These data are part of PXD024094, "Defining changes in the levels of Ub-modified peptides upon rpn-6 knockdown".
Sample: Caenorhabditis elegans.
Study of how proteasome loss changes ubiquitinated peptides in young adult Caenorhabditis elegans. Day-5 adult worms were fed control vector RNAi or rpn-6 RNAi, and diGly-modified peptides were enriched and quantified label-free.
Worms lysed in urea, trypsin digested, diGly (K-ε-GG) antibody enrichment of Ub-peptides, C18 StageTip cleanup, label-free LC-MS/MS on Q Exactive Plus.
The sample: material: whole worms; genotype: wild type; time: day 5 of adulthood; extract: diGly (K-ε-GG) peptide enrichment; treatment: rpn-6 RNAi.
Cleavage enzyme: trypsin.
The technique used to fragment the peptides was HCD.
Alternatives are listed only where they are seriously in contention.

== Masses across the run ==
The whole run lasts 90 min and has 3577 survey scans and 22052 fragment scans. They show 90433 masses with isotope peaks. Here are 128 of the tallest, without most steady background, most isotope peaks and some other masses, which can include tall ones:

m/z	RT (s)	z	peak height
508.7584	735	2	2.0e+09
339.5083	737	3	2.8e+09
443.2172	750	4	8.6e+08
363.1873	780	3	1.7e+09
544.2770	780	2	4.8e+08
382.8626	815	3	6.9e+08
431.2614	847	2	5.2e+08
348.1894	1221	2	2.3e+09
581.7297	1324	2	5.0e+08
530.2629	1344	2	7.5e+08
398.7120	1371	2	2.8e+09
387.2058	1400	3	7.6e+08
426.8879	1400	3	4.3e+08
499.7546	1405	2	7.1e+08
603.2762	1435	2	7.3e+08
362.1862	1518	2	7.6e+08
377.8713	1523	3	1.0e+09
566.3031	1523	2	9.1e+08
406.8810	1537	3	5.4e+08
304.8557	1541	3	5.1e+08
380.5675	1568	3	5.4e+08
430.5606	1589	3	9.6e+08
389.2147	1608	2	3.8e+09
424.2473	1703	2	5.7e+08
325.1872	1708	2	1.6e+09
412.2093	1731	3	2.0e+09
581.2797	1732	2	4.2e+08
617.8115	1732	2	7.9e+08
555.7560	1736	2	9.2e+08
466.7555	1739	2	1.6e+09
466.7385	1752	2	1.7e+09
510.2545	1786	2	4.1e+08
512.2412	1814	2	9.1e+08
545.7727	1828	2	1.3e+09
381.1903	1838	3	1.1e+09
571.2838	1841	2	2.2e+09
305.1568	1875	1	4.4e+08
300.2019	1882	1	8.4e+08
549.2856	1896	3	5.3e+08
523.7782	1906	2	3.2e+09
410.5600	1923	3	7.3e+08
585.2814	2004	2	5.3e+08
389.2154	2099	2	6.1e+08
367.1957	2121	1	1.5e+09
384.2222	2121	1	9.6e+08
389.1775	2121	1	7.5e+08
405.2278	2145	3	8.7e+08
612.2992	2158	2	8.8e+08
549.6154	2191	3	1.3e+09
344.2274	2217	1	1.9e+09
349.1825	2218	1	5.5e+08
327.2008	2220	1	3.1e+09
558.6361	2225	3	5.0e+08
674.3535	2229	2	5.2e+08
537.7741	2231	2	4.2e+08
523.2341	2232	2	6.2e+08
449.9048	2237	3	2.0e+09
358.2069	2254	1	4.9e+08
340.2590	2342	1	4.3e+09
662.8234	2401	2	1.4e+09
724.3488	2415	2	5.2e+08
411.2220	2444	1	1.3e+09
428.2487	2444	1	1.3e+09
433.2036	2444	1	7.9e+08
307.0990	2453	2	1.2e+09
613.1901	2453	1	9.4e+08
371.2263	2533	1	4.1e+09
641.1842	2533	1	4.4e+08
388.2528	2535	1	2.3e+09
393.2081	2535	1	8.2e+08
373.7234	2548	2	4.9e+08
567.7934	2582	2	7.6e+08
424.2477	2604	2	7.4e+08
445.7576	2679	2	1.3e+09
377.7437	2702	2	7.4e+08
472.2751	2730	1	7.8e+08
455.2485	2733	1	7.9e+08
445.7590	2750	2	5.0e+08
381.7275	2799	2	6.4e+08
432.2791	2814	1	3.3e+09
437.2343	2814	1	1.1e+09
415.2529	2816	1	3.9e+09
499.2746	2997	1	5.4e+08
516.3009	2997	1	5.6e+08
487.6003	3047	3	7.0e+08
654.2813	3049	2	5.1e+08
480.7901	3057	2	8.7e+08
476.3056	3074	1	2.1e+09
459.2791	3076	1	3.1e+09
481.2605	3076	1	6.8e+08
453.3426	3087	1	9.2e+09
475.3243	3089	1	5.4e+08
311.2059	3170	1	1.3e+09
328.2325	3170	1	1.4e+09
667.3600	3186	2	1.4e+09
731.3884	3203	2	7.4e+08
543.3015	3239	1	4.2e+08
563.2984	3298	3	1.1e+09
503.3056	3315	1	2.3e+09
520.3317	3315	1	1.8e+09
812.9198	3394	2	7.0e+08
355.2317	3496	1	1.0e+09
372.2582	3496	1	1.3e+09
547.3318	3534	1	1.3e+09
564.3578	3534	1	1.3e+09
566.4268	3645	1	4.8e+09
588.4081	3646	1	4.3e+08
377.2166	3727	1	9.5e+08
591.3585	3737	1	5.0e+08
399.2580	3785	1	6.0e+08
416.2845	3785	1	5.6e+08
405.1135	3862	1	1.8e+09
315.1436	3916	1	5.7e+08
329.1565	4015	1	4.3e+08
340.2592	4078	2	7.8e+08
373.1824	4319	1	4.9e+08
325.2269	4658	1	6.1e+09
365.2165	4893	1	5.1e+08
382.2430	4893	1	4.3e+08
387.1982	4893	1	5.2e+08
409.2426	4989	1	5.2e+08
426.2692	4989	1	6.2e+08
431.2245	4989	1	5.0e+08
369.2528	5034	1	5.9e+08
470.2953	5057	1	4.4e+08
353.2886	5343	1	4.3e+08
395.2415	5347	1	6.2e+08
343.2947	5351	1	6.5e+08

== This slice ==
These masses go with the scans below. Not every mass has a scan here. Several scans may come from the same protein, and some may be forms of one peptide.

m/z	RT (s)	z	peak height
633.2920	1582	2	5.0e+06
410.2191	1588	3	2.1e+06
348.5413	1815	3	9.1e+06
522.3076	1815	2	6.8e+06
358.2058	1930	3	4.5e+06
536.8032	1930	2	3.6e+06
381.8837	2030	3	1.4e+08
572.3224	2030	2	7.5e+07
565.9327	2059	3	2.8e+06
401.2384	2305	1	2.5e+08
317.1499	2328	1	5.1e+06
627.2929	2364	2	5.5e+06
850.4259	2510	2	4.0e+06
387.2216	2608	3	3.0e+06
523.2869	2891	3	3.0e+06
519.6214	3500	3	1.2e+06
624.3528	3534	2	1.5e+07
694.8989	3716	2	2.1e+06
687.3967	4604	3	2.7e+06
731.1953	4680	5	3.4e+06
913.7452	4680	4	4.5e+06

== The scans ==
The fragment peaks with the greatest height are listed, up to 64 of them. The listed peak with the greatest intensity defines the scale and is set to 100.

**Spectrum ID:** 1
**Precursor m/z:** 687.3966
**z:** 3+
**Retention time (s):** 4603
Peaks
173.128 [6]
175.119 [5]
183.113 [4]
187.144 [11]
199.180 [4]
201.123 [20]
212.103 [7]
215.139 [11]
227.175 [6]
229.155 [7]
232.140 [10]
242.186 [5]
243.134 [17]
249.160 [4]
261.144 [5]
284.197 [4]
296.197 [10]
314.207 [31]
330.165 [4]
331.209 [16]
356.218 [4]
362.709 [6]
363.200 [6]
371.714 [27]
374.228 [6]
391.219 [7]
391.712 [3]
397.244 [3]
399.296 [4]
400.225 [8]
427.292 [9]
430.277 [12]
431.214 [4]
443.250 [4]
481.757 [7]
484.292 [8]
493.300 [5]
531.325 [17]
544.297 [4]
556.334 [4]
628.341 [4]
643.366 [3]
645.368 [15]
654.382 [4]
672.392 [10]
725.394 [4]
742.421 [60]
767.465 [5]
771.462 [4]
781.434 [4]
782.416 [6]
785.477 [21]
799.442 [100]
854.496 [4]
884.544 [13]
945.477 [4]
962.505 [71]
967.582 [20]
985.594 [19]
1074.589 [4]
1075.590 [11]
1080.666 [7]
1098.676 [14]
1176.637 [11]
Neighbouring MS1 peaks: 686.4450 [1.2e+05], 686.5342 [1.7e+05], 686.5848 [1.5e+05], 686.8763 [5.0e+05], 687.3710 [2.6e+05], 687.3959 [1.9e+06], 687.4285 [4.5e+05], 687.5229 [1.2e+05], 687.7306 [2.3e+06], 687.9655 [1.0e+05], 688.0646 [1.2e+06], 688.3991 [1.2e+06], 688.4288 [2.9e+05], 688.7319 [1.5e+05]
What each peak is:
| m/z | ion |
|---|---|
| 175.12 | y1 |
| 232.14 | y2 |
| 331.21 | y3 |
| 430.28 | y4 |
| 531.33 | y5 |
| 645.37 | y6 |
| 742.42 | y7 |
| 371.71 | y7 2+ |
| 799.44 | y8 |
| 400.23 | y8 2+ |
| 962.51 | y9 |
| 481.76 | y9 2+ |
| 1075.59 | y10 |
| 1176.64 | y11 |
| 242.19 | b2 |
| 672.39 | b6 |
| 785.48 | b7 |
| 884.54 | b8 |
| 985.59 | b9 |
| 493.30 | b9 2+ |
| 1098.68 | b10 |
| 628.34 | y6-NH3 |
| 725.39 | y7-NH3 |
| 362.71 | y7-H2O 2+ |
| 363.20 | y7-NH3 2+ |
| 781.43 | y8-H2O |
| 782.42 | y8-NH3 |
| 391.22 | y8-H2O 2+ |
| 391.71 | y8-NH3 2+ |
| 945.48 | y9-NH3 |
| 654.38 | b6-H2O |
| 767.47 | b7-H2O |
| 967.58 | b9-H2O |
| 484.29 | b9-H2O 2+ |
| 1080.67 | b10-H2O |
| 173.13 | int VT-CO |
| 183.11 | int VT-H2O |
| 187.14 | int LT-CO |
| 201.12 | int VT |
| 212.10 | int PN |
| 215.14 | int LT |
| 296.20 | int TLV-H2O |
| 314.21 | int TLV |
| 330.17 | int LTD |
| 427.29 | int LVTL |
| 431.21 | int LTDT |
Candidate: IKLTDTLVTLYGPNTVVGR (prob. 99%)

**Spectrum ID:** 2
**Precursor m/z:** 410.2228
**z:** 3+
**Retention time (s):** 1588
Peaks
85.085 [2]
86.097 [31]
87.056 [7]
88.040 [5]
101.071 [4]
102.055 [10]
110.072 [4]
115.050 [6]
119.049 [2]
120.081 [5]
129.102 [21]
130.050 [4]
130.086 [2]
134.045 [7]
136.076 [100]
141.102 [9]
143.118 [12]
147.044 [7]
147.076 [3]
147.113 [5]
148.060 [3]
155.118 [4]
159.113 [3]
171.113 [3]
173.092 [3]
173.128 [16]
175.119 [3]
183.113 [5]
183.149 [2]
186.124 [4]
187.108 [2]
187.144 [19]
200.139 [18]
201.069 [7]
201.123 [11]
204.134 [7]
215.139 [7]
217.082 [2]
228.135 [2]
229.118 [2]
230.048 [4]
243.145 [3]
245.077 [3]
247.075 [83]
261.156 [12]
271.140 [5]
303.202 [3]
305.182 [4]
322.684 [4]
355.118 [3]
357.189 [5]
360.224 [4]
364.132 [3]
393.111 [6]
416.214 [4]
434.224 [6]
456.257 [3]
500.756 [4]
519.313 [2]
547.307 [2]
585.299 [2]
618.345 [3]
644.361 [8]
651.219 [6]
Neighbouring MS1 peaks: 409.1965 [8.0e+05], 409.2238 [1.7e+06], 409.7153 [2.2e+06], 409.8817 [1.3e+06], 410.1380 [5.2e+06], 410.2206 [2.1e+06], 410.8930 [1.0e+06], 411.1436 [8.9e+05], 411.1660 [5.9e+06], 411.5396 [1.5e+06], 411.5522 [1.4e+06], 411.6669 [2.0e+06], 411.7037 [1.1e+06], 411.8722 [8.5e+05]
What each peak is:
| m/z | ion |
|---|---|
| 147.11 | y1 |
| 204.13 | y2 |
| 305.18 | y3 |
| 434.22 | y4 |
| 547.31 | y5 |
| 644.36 | y6 |
| 322.68 | y6 2+ |
| 357.19 | b2 |
| 456.26 | b3 |
| 585.30 | b4 |
| 129.10 | y1-H2O |
| 130.09 | y1-NH3 |
| 186.12 | y2-H2O |
| 187.11 | y2-NH3 |
| 416.21 | y4-H2O |
| 87.06 | a1 |
| 86.10 | immonium L/I |
| 102.06 | immonium E |
Candidate: NK[GG]VEPIETGK (prob. 99%)

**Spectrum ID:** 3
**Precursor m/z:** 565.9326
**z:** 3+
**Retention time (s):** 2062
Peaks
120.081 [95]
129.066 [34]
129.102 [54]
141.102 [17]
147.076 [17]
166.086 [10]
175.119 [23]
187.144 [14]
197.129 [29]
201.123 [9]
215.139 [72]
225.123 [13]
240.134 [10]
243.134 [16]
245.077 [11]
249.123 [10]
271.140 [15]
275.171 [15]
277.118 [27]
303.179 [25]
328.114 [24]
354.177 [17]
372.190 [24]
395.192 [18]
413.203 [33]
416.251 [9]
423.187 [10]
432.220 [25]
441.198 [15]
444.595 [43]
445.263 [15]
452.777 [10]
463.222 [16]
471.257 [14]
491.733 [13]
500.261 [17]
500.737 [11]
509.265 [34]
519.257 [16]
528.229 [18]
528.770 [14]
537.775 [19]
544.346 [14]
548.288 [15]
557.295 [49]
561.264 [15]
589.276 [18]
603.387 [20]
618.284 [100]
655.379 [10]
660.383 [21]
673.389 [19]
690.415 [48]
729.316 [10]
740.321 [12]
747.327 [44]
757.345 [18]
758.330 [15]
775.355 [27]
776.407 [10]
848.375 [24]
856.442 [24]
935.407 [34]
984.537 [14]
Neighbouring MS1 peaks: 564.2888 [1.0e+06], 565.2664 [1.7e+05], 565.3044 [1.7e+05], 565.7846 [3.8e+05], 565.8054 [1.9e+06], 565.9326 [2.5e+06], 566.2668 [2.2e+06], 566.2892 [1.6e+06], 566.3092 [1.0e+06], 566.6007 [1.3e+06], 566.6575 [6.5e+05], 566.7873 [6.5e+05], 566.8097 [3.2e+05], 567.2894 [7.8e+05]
What each peak is:
| m/z | ion |
|---|---|
| 175.12 | y1 |
| 303.18 | y2 |
| 432.22 | y3 |
| 561.26 | y4 |
| 618.28 | y5 |
| 747.33 | y6 |
| 848.38 | y7 |
| 935.41 | y8 |
| 589.28 | y9 2+ |
| 243.13 | b2 |
| 729.32 | y6-H2O |
| 775.36 | y12-NH3 2+ |
| 225.12 | b2-H2O |
| 372.19 | b3-H2O |
| 215.14 | a2 |
| 519.26 | int FEK[GG] |
| 120.08 | immonium F |
Candidate: ELFEK[GG]STEGEEQR (prob. 99%)

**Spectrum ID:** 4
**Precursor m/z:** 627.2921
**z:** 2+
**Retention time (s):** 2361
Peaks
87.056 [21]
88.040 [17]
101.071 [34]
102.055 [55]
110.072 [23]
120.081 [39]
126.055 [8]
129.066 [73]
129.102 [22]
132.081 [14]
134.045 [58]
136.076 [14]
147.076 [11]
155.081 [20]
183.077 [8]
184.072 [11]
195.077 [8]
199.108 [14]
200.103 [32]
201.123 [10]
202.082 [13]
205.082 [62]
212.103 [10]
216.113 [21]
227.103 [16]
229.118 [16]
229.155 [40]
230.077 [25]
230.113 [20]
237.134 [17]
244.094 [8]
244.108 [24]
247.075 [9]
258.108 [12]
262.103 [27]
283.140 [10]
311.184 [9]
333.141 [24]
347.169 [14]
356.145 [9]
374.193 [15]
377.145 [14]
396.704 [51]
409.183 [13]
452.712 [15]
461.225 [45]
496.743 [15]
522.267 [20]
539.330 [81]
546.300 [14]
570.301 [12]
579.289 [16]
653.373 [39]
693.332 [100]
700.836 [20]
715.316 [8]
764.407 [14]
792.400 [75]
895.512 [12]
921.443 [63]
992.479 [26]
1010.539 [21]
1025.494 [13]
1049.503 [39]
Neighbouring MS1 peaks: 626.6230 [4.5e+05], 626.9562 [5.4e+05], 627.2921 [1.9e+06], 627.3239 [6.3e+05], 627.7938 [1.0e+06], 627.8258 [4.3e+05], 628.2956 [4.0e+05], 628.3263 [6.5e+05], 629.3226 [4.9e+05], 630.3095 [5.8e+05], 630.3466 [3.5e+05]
What each peak is:
| m/z | ion |
|---|---|
| 134.05 | y1 |
| 205.08 | y2 |
| 262.10 | y3 |
| 333.14 | y4 |
| 237.13 | b2 |
| 409.18 | b4 |
| 522.27 | b5 |
| 579.29 | b6 |
| 693.33 | b7 |
| 347.17 | b7 2+ |
| 792.40 | b8 |
| 396.70 | b8 2+ |
| 921.44 | b9 |
| 461.23 | b9 2+ |
| 992.48 | b10 |
| 496.74 | b10 2+ |
| 1049.50 | b11 |
| 244.09 | y3-H2O |
| 452.71 | b9-NH3 2+ |
| 764.41 | a8 |
| 101.07 | int AG-CO |
| 129.07 | int AG |
| 200.10 | int AGA |
| 201.12 | int DL-CO |
| 229.12 | int DL |
| 258.11 | int EAG |
| 87.06 | immonium N |
| 88.04 | immonium D |
| 102.06 | immonium E |
| 110.07 | immonium H |
Candidate: HVGDLGNVEAGAD (prob. 99%)

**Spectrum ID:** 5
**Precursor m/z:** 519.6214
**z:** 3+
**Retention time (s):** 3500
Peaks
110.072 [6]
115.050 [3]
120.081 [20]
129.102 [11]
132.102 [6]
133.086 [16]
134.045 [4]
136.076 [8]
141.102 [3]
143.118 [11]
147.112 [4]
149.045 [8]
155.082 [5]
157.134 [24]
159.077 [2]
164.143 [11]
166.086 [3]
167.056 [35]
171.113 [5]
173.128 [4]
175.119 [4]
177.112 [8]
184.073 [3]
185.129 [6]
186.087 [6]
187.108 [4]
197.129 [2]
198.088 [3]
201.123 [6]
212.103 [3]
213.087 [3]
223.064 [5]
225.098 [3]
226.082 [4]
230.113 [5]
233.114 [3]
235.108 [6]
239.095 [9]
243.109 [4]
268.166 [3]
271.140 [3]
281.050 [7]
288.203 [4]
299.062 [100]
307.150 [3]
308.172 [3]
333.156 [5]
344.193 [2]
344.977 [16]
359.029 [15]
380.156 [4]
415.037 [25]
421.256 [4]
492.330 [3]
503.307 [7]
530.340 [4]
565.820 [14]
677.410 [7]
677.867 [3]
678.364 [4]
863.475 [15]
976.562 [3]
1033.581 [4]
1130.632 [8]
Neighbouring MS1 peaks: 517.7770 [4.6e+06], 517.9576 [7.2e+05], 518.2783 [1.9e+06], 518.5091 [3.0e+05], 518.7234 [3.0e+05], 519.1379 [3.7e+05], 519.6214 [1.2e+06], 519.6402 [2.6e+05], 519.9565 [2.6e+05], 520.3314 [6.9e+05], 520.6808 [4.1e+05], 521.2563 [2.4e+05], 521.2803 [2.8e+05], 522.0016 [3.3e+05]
What each peak is:
| m/z | ion |
|---|---|
| 175.12 | y1 |
| 288.20 | y2 |
| 530.34 | y3 |
| 677.41 | y4 |
| 863.48 | y6 |
| 976.56 | y7 |
| 1033.58 | y8 |
| 1130.63 | y9 |
| 565.82 | y9 2+ |
| 185.13 | b2 |
| 677.87 | y11-H2O 2+ |
| 678.36 | y11-NH3 2+ |
| 157.13 | a2 |
| 268.17 | int PGL |
| 120.08 | immonium F |
Candidate: AIQNPGLGEFK[GG]LR (prob. 99%)

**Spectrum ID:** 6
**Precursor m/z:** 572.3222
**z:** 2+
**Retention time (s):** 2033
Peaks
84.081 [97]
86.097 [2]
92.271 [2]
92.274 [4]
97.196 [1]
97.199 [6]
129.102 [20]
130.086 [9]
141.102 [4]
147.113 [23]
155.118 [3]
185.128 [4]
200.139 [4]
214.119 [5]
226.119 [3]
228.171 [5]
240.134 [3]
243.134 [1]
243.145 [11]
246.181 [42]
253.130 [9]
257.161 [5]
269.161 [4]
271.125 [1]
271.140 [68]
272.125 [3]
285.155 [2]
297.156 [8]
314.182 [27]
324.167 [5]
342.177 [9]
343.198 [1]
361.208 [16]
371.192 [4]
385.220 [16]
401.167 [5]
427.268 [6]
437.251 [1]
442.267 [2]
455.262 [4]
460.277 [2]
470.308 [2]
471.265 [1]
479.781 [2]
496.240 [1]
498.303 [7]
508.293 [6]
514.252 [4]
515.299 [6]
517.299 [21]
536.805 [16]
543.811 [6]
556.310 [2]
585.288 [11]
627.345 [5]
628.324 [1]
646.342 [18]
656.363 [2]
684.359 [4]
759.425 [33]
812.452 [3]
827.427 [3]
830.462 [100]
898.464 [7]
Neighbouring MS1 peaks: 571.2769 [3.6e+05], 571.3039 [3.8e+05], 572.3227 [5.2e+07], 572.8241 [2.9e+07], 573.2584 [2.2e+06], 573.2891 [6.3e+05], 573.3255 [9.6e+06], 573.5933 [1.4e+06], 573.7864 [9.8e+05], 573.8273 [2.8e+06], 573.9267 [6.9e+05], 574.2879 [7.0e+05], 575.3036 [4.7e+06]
What each peak is:
| m/z | ion |
|---|---|
| 147.11 | y1 |
| 246.18 | y2 |
| 361.21 | y3 |
| 460.28 | y4 |
| 517.30 | y5 |
| 646.34 | y6 |
| 759.43 | y7 |
| 830.46 | y8 |
| 536.81 | y9 2+ |
| 314.18 | b2 |
| 385.22 | b3 |
| 498.30 | b4 |
| 627.35 | b5 |
| 898.46 | b8 |
| 129.10 | y1-H2O |
| 130.09 | y1-NH3 |
| 228.17 | y2-H2O |
| 343.20 | y3-H2O |
| 442.27 | y4-H2O |
| 812.45 | y8-H2O |
| 297.16 | b2-NH3 |
| 470.31 | a4 |
| 185.13 | int AL |
| 243.13 | int LE |
| 272.13 | int GVD |
| 371.19 | int ALEG |
| 401.17 | int EGVD |
| 427.27 | int K[GG]AL |
| 556.31 | int K[GG]ALE |
| 84.08 | immonium K-NH3 |
| 86.10 | immonium L/I |
Candidate: AK[GG]ALEGVDVK (prob. 99%)

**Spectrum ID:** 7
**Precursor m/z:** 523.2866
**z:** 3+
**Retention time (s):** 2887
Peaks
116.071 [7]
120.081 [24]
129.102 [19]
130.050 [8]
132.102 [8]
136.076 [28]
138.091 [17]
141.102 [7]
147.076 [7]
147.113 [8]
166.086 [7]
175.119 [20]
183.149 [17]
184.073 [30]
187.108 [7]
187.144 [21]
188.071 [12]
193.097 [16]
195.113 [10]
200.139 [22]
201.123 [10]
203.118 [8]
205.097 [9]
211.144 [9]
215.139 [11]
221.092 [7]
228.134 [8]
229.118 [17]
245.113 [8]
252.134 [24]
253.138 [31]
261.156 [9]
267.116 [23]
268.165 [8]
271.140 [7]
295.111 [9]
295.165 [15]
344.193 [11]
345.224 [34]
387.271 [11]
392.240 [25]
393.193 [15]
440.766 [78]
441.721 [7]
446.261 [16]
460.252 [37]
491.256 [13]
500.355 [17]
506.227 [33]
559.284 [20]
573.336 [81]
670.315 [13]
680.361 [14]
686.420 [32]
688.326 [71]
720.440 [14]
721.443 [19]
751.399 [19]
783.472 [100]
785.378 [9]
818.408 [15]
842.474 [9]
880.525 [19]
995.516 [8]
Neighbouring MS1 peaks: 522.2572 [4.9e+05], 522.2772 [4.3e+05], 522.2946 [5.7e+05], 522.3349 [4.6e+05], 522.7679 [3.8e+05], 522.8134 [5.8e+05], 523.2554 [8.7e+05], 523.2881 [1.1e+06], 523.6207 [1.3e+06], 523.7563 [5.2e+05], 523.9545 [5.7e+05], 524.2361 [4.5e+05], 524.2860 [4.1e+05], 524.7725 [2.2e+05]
What each peak is:
| m/z | ion |
|---|---|
| 175.12 | y1 |
| 345.22 | y3 |
| 460.25 | y4 |
| 573.34 | y5 |
| 686.42 | y6 |
| 783.47 | y7 |
| 392.24 | y7 2+ |
| 880.53 | y8 |
| 440.77 | y8 2+ |
| 344.19 | b2 |
| 559.28 | b4 |
| 688.33 | b5 |
| 785.38 | b6 |
| 393.19 | b6 2+ |
| 441.72 | b7 2+ |
| 995.52 | b8 |
| 271.14 | b4-H2O 2+ |
| 670.32 | b5-H2O |
| 183.15 | int PI-CO |
| 195.11 | int PP |
| 201.12 | int ID-CO |
| 211.14 | int PI |
| 229.12 | int ID |
Candidate: K[GG]TSQEPPIIDVAR (prob. 99%)

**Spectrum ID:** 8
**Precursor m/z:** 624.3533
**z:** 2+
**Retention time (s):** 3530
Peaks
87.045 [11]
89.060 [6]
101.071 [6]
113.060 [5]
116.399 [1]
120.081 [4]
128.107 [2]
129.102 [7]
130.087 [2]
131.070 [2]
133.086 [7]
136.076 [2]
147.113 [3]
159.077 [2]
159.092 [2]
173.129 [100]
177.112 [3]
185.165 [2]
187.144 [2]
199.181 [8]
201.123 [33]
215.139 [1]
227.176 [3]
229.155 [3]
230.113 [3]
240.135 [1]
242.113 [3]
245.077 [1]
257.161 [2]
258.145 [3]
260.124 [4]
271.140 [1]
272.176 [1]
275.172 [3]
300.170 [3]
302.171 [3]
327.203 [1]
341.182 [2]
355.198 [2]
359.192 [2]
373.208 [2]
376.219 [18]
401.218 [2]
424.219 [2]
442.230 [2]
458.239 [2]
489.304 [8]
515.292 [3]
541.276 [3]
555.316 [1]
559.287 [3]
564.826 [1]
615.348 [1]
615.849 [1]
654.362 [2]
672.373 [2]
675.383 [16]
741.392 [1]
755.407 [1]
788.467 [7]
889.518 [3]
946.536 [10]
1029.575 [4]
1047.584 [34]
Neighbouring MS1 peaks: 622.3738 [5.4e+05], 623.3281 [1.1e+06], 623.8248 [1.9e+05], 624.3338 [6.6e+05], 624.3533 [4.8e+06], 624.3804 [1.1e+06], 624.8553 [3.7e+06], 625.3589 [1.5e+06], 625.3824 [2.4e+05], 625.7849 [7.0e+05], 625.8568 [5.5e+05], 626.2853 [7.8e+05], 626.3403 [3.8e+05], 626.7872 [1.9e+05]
What each peak is:
| m/z | ion |
|---|---|
| 147.11 | y1 |
| 275.17 | y2 |
| 376.22 | y3 |
| 489.30 | y4 |
| 675.38 | y5 |
| 788.47 | y6 |
| 889.52 | y7 |
| 946.54 | y8 |
| 1047.58 | y9 |
| 201.12 | b2 |
| 302.17 | b3 |
| 359.19 | b4 |
| 129.10 | y1-H2O |
| 130.09 | y1-NH3 |
| 257.16 | y2-H2O |
| 258.15 | y2-NH3 |
| 1029.58 | y9-H2O |
| 515.29 | y9-H2O 2+ |
| 564.83 | y10-H2O 2+ |
| 341.18 | b4-H2O |
| 442.23 | b5-H2O |
| 555.32 | b6-H2O |
| 741.39 | b7-H2O |
| 173.13 | a2 |
| 615.35 | precursor-H2O 2+ |
| 159.08 | int TG |
| 187.14 | int TI-CO |
| 215.14 | int TI |
| 230.11 | int TQ |
| 242.11 | int TGT-H2O |
| 260.12 | int TGT |
| 272.18 | int IW-CO |
| 300.17 | int IW |
| 373.21 | int TGTI |
| 401.22 | int TIW |
| 458.24 | int GTIW |
| 101.07 | immonium Q |
| 159.09 | immonium W |
| 615.85 | precursor-H2O 2+ iso1 |
Candidate: TVTGTIWITQK (prob. 99%)

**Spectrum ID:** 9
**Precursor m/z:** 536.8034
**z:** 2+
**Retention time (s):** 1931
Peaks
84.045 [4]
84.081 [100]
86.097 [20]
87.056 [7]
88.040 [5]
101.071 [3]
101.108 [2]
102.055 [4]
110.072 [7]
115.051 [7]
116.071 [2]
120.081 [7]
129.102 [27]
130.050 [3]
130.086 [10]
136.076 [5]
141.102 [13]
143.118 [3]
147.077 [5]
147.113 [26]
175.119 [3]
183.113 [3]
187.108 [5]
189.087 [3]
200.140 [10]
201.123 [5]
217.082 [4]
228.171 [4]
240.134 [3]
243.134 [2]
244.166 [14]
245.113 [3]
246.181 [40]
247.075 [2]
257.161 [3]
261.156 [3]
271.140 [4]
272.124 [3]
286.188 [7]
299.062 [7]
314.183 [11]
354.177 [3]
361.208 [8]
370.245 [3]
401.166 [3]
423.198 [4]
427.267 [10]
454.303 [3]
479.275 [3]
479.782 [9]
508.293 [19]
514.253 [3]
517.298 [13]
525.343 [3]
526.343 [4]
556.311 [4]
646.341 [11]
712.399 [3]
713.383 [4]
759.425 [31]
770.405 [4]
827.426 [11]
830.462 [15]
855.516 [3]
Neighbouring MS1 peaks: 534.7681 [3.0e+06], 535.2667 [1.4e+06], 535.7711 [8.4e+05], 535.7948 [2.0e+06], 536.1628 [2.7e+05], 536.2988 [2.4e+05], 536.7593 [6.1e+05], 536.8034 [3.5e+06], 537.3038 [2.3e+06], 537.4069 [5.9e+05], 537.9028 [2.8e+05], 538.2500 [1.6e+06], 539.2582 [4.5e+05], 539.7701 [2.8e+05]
Relative to scan 6, this peptide measures about 71.04 Da lighter. Recurring here: scan 6's y1, y2, y3, y5, y6, y7 and y8. Shifted by that mass: that scan's b3 to 314.18 (b2 here), b4 to 427.27 (b3 here), b5 to 556.31 (b4 here), b8 to 827.43 (b7 here).
What each peak is:
| m/z | ion |
|---|---|
| 147.11 | y1 |
| 246.18 | y2 |
| 361.21 | y3 |
| 517.30 | y5 |
| 646.34 | y6 |
| 759.43 | y7 |
| 830.46 | y8 |
| 314.18 | b2 |
| 427.27 | b3 |
| 556.31 | b4 |
| 712.40 | b6 |
| 827.43 | b7 |
| 129.10 | y1-H2O |
| 130.09 | y1-NH3 |
| 228.17 | y2-H2O |
| 286.19 | a2 |
| 272.12 | int GVD |
| 401.17 | int EGVD |
| 84.05 | immonium E-H2O |
| 84.08 | immonium K-NH3 |
| 86.10 | immonium L/I |
| 88.04 | immonium D |
| 101.11 | immonium K |
| 102.06 | immonium E |
Candidate: K[GG]ALEGVDVK (prob. 99%)

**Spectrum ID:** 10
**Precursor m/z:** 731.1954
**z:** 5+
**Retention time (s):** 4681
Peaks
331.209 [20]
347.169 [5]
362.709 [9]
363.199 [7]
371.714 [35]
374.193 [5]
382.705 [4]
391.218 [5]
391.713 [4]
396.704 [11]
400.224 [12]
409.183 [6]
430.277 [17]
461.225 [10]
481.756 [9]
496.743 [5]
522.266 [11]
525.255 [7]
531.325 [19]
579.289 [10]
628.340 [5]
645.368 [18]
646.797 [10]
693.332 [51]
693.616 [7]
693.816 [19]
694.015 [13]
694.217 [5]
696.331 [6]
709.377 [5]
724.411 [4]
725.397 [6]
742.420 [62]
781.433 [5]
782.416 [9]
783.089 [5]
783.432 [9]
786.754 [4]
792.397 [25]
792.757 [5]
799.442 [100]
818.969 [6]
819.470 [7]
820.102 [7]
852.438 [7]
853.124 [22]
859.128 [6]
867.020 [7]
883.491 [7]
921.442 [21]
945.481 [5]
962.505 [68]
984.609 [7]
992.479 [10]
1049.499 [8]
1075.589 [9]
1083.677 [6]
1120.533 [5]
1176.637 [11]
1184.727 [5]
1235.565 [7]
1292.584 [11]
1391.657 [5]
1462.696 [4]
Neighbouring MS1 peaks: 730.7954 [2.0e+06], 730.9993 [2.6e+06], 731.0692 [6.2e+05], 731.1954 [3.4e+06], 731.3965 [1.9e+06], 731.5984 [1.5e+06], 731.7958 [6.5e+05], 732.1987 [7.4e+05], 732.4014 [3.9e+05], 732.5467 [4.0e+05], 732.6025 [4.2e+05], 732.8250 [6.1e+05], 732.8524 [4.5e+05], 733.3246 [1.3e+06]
What each peak is:
| m/z | ion |
|---|---|
| 331.21 | y3 |
| 430.28 | y4 |
| 531.33 | y5 |
| 645.37 | y6 |
| 742.42 | y7 |
| 371.71 | y7 2+ |
| 799.44 | y8 |
| 400.22 | y8 2+ |
| 962.51 | y9 |
| 481.76 | y9 2+ |
| 1075.59 | y10 |
| 1176.64 | y11 |
| 409.18 | b4 |
| 522.27 | b5 |
| 579.29 | b6 |
| 693.33 | b7 |
| 347.17 | b7 2+ |
| 792.40 | b8 |
| 396.70 | b8 2+ |
| 921.44 | b9 |
| 461.23 | b9 2+ |
| 992.48 | b10 |
| 496.74 | b10 2+ |
| 1049.50 | b11 |
| 525.26 | b11 2+ |
| 1120.53 | b12 |
| 1235.57 | b13 |
| 1292.58 | b14 |
| 646.80 | b14 2+ |
| 1391.66 | b15 |
| 696.33 | b15 2+ |
| 1462.70 | b16 |
| 852.44 | b18 2+ |
| 859.13 | b26 3+ |
| 628.34 | y6-NH3 |
| 724.41 | y7-H2O |
| 725.40 | y7-NH3 |
| 362.71 | y7-H2O 2+ |
| 363.20 | y7-NH3 2+ |
| 781.43 | y8-H2O |
| 782.42 | y8-NH3 |
| 391.22 | y8-H2O 2+ |
| 391.71 | y8-NH3 2+ |
| 945.48 | y9-NH3 |
Candidate: HVGDLGNVEAGADGVAKIKLTDTLVTLYGPNTVVGR via the M+2 peak (prob. 99%)

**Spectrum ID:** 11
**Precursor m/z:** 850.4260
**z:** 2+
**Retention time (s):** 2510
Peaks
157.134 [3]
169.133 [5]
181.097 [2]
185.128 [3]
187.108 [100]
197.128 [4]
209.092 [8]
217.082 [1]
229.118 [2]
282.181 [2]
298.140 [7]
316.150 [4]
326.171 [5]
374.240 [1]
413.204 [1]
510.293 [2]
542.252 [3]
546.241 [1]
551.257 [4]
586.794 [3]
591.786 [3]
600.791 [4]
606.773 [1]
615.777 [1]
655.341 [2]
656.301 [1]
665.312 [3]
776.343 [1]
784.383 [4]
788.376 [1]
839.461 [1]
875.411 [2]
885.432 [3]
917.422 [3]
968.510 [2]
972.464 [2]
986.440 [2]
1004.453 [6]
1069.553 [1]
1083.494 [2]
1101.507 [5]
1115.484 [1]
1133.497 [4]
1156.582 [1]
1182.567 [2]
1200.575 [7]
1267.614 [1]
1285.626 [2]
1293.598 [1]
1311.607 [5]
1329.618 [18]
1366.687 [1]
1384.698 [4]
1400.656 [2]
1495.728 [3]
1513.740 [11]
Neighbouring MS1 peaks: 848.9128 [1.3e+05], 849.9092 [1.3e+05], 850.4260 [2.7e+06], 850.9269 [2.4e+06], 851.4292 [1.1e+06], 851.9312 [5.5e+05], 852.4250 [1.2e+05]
What each peak is:
| m/z | ion |
|---|---|
| 187.11 | y2 |
| 316.15 | y3 |
| 185.13 | b2 |
| 282.18 | b3 |
| 510.29 | b5 |
| 839.46 | b7 |
| 968.51 | b8 |
| 1069.55 | b9 |
| 1156.58 | b10 |
| 1285.63 | b11 |
| 1384.70 | b12 |
| 1513.74 | b13 |
| 298.14 | y3-H2O |
| 1400.66 | y12-H2O |
| 1267.61 | b11-H2O |
| 1366.69 | b12-H2O |
| 1495.73 | b13-H2O |
| 157.13 | a2 |
| 169.13 | int PV-CO |
| 197.13 | int PV |
| 217.08 | int ES |
| 229.12 | int VE |
| 326.17 | int PVE |
| 413.20 | int PVES |
| 655.34 | int PVESK[GG] |
| 784.38 | int PVESK[GG]E |
Candidate: LAPVESK[GG]ETSEVEPA (prob. 99%)

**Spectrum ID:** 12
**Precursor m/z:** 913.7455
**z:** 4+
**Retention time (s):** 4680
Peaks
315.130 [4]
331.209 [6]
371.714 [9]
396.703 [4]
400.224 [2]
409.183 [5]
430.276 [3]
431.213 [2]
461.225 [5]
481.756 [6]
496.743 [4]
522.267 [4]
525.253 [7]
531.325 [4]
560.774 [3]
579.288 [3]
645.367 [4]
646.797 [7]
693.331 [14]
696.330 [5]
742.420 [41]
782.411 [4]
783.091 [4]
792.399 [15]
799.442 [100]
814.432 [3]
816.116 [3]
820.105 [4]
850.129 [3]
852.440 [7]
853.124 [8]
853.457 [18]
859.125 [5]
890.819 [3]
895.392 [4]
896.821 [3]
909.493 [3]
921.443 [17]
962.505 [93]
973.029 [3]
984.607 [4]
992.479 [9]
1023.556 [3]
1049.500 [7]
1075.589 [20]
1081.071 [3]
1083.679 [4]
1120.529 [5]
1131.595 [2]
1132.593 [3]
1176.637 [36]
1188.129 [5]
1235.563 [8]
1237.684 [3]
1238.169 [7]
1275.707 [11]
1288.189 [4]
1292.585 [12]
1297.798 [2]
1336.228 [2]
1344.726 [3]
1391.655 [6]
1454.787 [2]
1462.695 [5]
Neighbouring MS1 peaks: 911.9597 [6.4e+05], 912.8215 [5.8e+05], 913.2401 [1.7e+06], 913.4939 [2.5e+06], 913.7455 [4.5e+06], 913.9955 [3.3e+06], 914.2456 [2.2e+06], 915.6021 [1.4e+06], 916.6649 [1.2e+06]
What each peak is:
| m/z | ion |
|---|---|
| 331.21 | y3 |
| 430.28 | y4 |
| 531.33 | y5 |
| 645.37 | y6 |
| 742.42 | y7 |
| 371.71 | y7 2+ |
| 799.44 | y8 |
| 400.22 | y8 2+ |
| 962.51 | y9 |
| 481.76 | y9 2+ |
| 1075.59 | y10 |
| 1176.64 | y11 |
| 1275.71 | y12 |
| 853.46 | y16 2+ |
| 409.18 | b4 |
| 522.27 | b5 |
| 579.29 | b6 |
| 693.33 | b7 |
| 792.40 | b8 |
| 396.70 | b8 2+ |
| 921.44 | b9 |
| 461.23 | b9 2+ |
| 992.48 | b10 |
| 496.74 | b10 2+ |
| 1049.50 | b11 |
| 525.25 | b11 2+ |
| 1120.53 | b12 |
| 560.77 | b12 2+ |
| 1235.56 | b13 |
| 1292.59 | b14 |
| 646.80 | b14 2+ |
| 1391.66 | b15 |
| 696.33 | b15 2+ |
| 1462.70 | b16 |
| 852.44 | b18 2+ |
| 973.03 | b20 2+ |
| 1023.56 | b21 2+ |
| 1081.07 | b22 2+ |
| 1131.60 | b23 2+ |
| 1188.13 | b24 2+ |
| 1288.19 | b26 2+ |
| 859.13 | b26 3+ |
| 1344.73 | b27 2+ |
| 896.82 | b27 3+ |
| 782.41 | y8-NH3 |
| 1336.23 | b27-NH3 2+ |
| 315.13 | int AGAD |
| 431.21 | int LTDT |
Candidate: HVGDLGNVEAGADGVAKIKLTDTLVTLYGPNTVVGR via the M+2 peak (prob. 99%)

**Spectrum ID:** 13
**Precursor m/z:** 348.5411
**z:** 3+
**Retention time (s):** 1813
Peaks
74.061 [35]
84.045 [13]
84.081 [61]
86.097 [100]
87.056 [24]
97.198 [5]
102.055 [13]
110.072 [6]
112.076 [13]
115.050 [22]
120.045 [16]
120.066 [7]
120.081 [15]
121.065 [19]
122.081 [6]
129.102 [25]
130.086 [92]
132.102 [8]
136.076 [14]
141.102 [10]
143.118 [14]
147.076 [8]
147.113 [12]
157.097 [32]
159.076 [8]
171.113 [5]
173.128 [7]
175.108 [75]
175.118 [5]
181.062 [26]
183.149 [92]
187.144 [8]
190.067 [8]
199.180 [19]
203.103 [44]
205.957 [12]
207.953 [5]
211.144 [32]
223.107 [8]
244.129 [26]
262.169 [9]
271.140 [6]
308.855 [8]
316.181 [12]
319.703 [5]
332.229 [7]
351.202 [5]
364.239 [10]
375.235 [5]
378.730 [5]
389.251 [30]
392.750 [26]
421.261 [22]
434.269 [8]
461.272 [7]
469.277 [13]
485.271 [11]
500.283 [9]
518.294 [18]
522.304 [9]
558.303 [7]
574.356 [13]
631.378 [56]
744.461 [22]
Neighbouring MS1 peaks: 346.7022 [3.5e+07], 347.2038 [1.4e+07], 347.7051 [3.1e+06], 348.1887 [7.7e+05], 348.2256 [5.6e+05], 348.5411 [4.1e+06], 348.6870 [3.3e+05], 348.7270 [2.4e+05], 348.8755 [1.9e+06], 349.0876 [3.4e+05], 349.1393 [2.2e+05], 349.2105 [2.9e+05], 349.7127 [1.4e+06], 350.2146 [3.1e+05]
What each peak is:
| m/z | ion |
|---|---|
| 147.11 | y1 |
| 74.06 | y1 2+ |
| 389.25 | y2 |
| 518.29 | y3 |
| 631.38 | y4 |
| 744.46 | y5 |
| 421.26 | y6 2+ |
| 203.10 | b2 |
| 129.10 | y1-H2O |
| 130.09 | y1-NH3 |
| 500.28 | y3-H2O |
| 175.11 | a2 |
| 183.15 | int PI-CO |
| 211.14 | int PI |
| 485.27 | int LEK[GG] |
| 84.05 | immonium E-H2O |
| 84.08 | immonium K-NH3 |
| 86.10 | immonium L/I |
| 102.06 | immonium E |
Candidate: TTPILEK[GG]K (prob. 95%)

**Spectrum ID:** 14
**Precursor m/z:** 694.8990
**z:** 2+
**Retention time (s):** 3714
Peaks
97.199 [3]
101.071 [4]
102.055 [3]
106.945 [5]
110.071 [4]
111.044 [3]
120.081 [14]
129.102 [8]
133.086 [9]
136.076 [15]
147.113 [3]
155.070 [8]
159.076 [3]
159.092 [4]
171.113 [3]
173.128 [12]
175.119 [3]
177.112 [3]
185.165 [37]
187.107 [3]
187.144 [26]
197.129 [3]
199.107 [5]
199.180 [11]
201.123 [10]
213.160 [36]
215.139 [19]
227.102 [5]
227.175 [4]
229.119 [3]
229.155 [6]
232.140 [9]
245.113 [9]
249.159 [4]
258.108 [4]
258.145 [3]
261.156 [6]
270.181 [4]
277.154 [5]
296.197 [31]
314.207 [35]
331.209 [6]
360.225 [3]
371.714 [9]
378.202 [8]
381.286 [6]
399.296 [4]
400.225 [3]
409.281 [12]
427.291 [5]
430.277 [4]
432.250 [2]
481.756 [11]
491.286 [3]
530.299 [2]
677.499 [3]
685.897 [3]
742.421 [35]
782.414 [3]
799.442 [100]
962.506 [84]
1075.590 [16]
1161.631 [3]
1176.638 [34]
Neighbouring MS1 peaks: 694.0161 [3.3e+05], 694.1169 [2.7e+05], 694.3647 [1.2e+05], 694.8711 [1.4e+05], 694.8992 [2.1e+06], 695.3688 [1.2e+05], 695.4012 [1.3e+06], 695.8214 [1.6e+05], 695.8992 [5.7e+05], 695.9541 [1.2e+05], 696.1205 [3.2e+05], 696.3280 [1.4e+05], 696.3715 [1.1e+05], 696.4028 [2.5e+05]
Against scan 1, this peptide measures about 671.38 Da lighter. The peaks in common include scan 1's y7, y7 2+, y8, y8 2+, y9, y9 2+, y10 and y11. Moved by the same mass: that scan's b8 to 213.16 (b2 here), b9 to 314.21 (b3 here), b10 to 427.29 (b4 here).
What each peak is:
| m/z | ion |
|---|---|
| 175.12 | y1 |
| 232.14 | y2 |
| 331.21 | y3 |
| 430.28 | y4 |
| 742.42 | y7 |
| 371.71 | y7 2+ |
| 799.44 | y8 |
| 400.23 | y8 2+ |
| 962.51 | y9 |
| 481.76 | y9 2+ |
| 1075.59 | y10 |
| 1176.64 | y11 |
| 213.16 | b2 |
| 314.21 | b3 |
| 427.29 | b4 |
| 782.41 | y8-NH3 |
| 296.20 | b3-H2O |
| 409.28 | b4-H2O |
| 185.17 | a2 |
| 399.30 | a4 |
| 685.90 | precursor-H2O 2+ |
| 173.13 | int VT-CO |
| 187.14 | int TL-CO |
| 197.13 | int TL-H2O |
| 201.12 | int VT |
| 215.14 | int TL |
| 249.16 | int LY-CO |
| 277.15 | int LY |
| 378.20 | int TLY |
| 136.08 | immonium Y |
Candidate: LVTLYGPNTVVGR (prob. 99%)

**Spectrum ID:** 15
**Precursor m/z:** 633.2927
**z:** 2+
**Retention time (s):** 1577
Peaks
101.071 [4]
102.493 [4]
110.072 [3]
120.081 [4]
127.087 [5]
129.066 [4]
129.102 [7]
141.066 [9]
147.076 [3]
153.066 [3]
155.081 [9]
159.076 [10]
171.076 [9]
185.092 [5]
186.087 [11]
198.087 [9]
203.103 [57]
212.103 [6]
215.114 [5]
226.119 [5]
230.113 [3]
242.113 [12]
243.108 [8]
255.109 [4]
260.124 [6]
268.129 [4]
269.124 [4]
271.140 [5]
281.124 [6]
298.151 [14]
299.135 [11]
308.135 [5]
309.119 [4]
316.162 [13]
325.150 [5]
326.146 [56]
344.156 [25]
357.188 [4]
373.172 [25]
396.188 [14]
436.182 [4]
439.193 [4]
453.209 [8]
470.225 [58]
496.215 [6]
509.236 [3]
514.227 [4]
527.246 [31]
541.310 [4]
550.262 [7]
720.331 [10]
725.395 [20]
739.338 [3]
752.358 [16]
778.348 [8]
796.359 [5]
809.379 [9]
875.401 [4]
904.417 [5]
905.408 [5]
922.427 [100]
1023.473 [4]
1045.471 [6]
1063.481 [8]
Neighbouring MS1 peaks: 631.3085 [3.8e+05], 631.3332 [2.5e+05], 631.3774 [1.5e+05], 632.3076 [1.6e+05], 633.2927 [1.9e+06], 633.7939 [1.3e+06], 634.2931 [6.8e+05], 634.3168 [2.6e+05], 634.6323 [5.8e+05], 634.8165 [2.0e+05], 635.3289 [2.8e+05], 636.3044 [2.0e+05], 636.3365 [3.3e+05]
What each peak is: -
Candidate: unidentified

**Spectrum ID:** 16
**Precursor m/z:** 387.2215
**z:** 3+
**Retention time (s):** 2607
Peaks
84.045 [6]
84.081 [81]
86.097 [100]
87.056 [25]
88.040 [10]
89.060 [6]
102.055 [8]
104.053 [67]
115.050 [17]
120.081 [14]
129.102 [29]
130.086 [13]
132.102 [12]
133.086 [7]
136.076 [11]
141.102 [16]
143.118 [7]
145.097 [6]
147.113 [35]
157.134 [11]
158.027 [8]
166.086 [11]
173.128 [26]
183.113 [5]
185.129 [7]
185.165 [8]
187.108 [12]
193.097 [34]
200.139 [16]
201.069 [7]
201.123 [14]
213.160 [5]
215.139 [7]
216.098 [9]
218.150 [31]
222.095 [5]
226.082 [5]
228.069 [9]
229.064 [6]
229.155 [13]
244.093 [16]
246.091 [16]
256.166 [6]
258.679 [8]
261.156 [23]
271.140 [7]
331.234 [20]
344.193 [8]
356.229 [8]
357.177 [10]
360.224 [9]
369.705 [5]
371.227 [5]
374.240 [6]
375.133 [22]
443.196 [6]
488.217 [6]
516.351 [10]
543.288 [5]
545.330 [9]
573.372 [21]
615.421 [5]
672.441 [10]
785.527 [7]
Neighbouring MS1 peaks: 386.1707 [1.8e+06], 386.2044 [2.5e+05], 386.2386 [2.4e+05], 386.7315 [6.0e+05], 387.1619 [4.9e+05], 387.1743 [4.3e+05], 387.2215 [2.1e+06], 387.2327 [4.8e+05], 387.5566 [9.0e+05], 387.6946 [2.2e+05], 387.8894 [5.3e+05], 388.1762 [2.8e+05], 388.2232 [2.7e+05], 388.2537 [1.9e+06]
What each peak is:
| m/z | ion |
|---|---|
| 147.11 | y1 |
| 218.15 | y2 |
| 331.23 | y3 |
| 573.37 | y4 |
| 672.44 | y5 |
| 785.53 | y6 |
| 246.09 | b2 |
| 375.13 | b3 |
| 488.22 | b4 |
| 129.10 | y1-H2O |
| 130.09 | y1-NH3 |
| 200.14 | y2-H2O |
| 201.12 | y2-NH3 |
| 229.06 | b2-NH3 |
| 357.18 | int NEL |
| 84.05 | immonium E-H2O |
| 84.08 | immonium K-NH3 |
| 86.10 | immonium L/I |
| 87.06 | immonium N |
| 102.06 | immonium E |
| 104.05 | immonium M |
Candidate: MNELVK[GG]IAK (prob. 99%)

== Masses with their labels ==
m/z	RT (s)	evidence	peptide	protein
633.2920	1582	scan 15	unlabelled	-
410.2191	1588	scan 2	NK[GG]VEPIETGK	oac-14
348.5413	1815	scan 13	TTPILEK[GG]K	oac-14
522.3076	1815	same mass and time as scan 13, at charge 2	TTPILEK[GG]K	oac-14
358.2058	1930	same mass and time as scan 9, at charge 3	K[GG]ALEGVDVK	rplp-1
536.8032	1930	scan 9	K[GG]ALEGVDVK	rplp-1
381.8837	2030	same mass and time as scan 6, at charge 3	AK[GG]ALEGVDVK	rplp-1
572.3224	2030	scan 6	AK[GG]ALEGVDVK	rplp-1
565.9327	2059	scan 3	ELFEK[GG]STEGEEQR	isy-1
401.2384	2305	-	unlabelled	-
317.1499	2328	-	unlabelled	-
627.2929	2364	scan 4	HVGDLGNVEAGAD	sod-1
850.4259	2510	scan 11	LAPVESK[GG]ETSEVEPA	ttn-1
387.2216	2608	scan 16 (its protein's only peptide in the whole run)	MNELVK[GG]IAK	rpn-10 (rests on one peptide)
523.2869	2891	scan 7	K[GG]TSQEPPIIDVAR	C14F11.4
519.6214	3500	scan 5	AIQNPGLGEFK[GG]LR	isy-1
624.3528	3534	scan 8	TVTGTIWITQK	sod-1
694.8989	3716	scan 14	LVTLYGPNTVVGR	sod-1
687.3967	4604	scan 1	IKLTDTLVTLYGPNTVVGR	sod-1
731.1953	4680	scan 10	HVGDLGNVEAGADGVAKIKLTDTLVTLYGPNTVVGR via the M+2 peak	sod-1
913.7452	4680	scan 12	HVGDLGNVEAGADGVAKIKLTDTLVTLYGPNTVVGR via the M+2 peak	sod-1

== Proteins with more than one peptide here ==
- Scans 1, 4, 8, 10, 12 and 14: 5 peptides of Superoxide dismutase [Cu-Zn] (sod-1, P34697). These scans cover residues 35-45 and 102-137 of its 180 residues.
- Scans 2 and 13: 2 peptides of Nose resistant-to-fluoxetine protein N-terminal domain-containing protein (oac-14, Q19239). These scans cover residues 672-689 of its 710 residues.
- Scans 3 and 5: 2 peptides of Protein isy-1 (isy-1, Q20716). These scans cover residues 60-72 and 135-147 of its 267 residues.
- Scans 6 and 9: 2 peptides of Large ribosomal subunit protein P1 (rplp-1, P91913). These scans cover residues 48-57 of its 111 residues.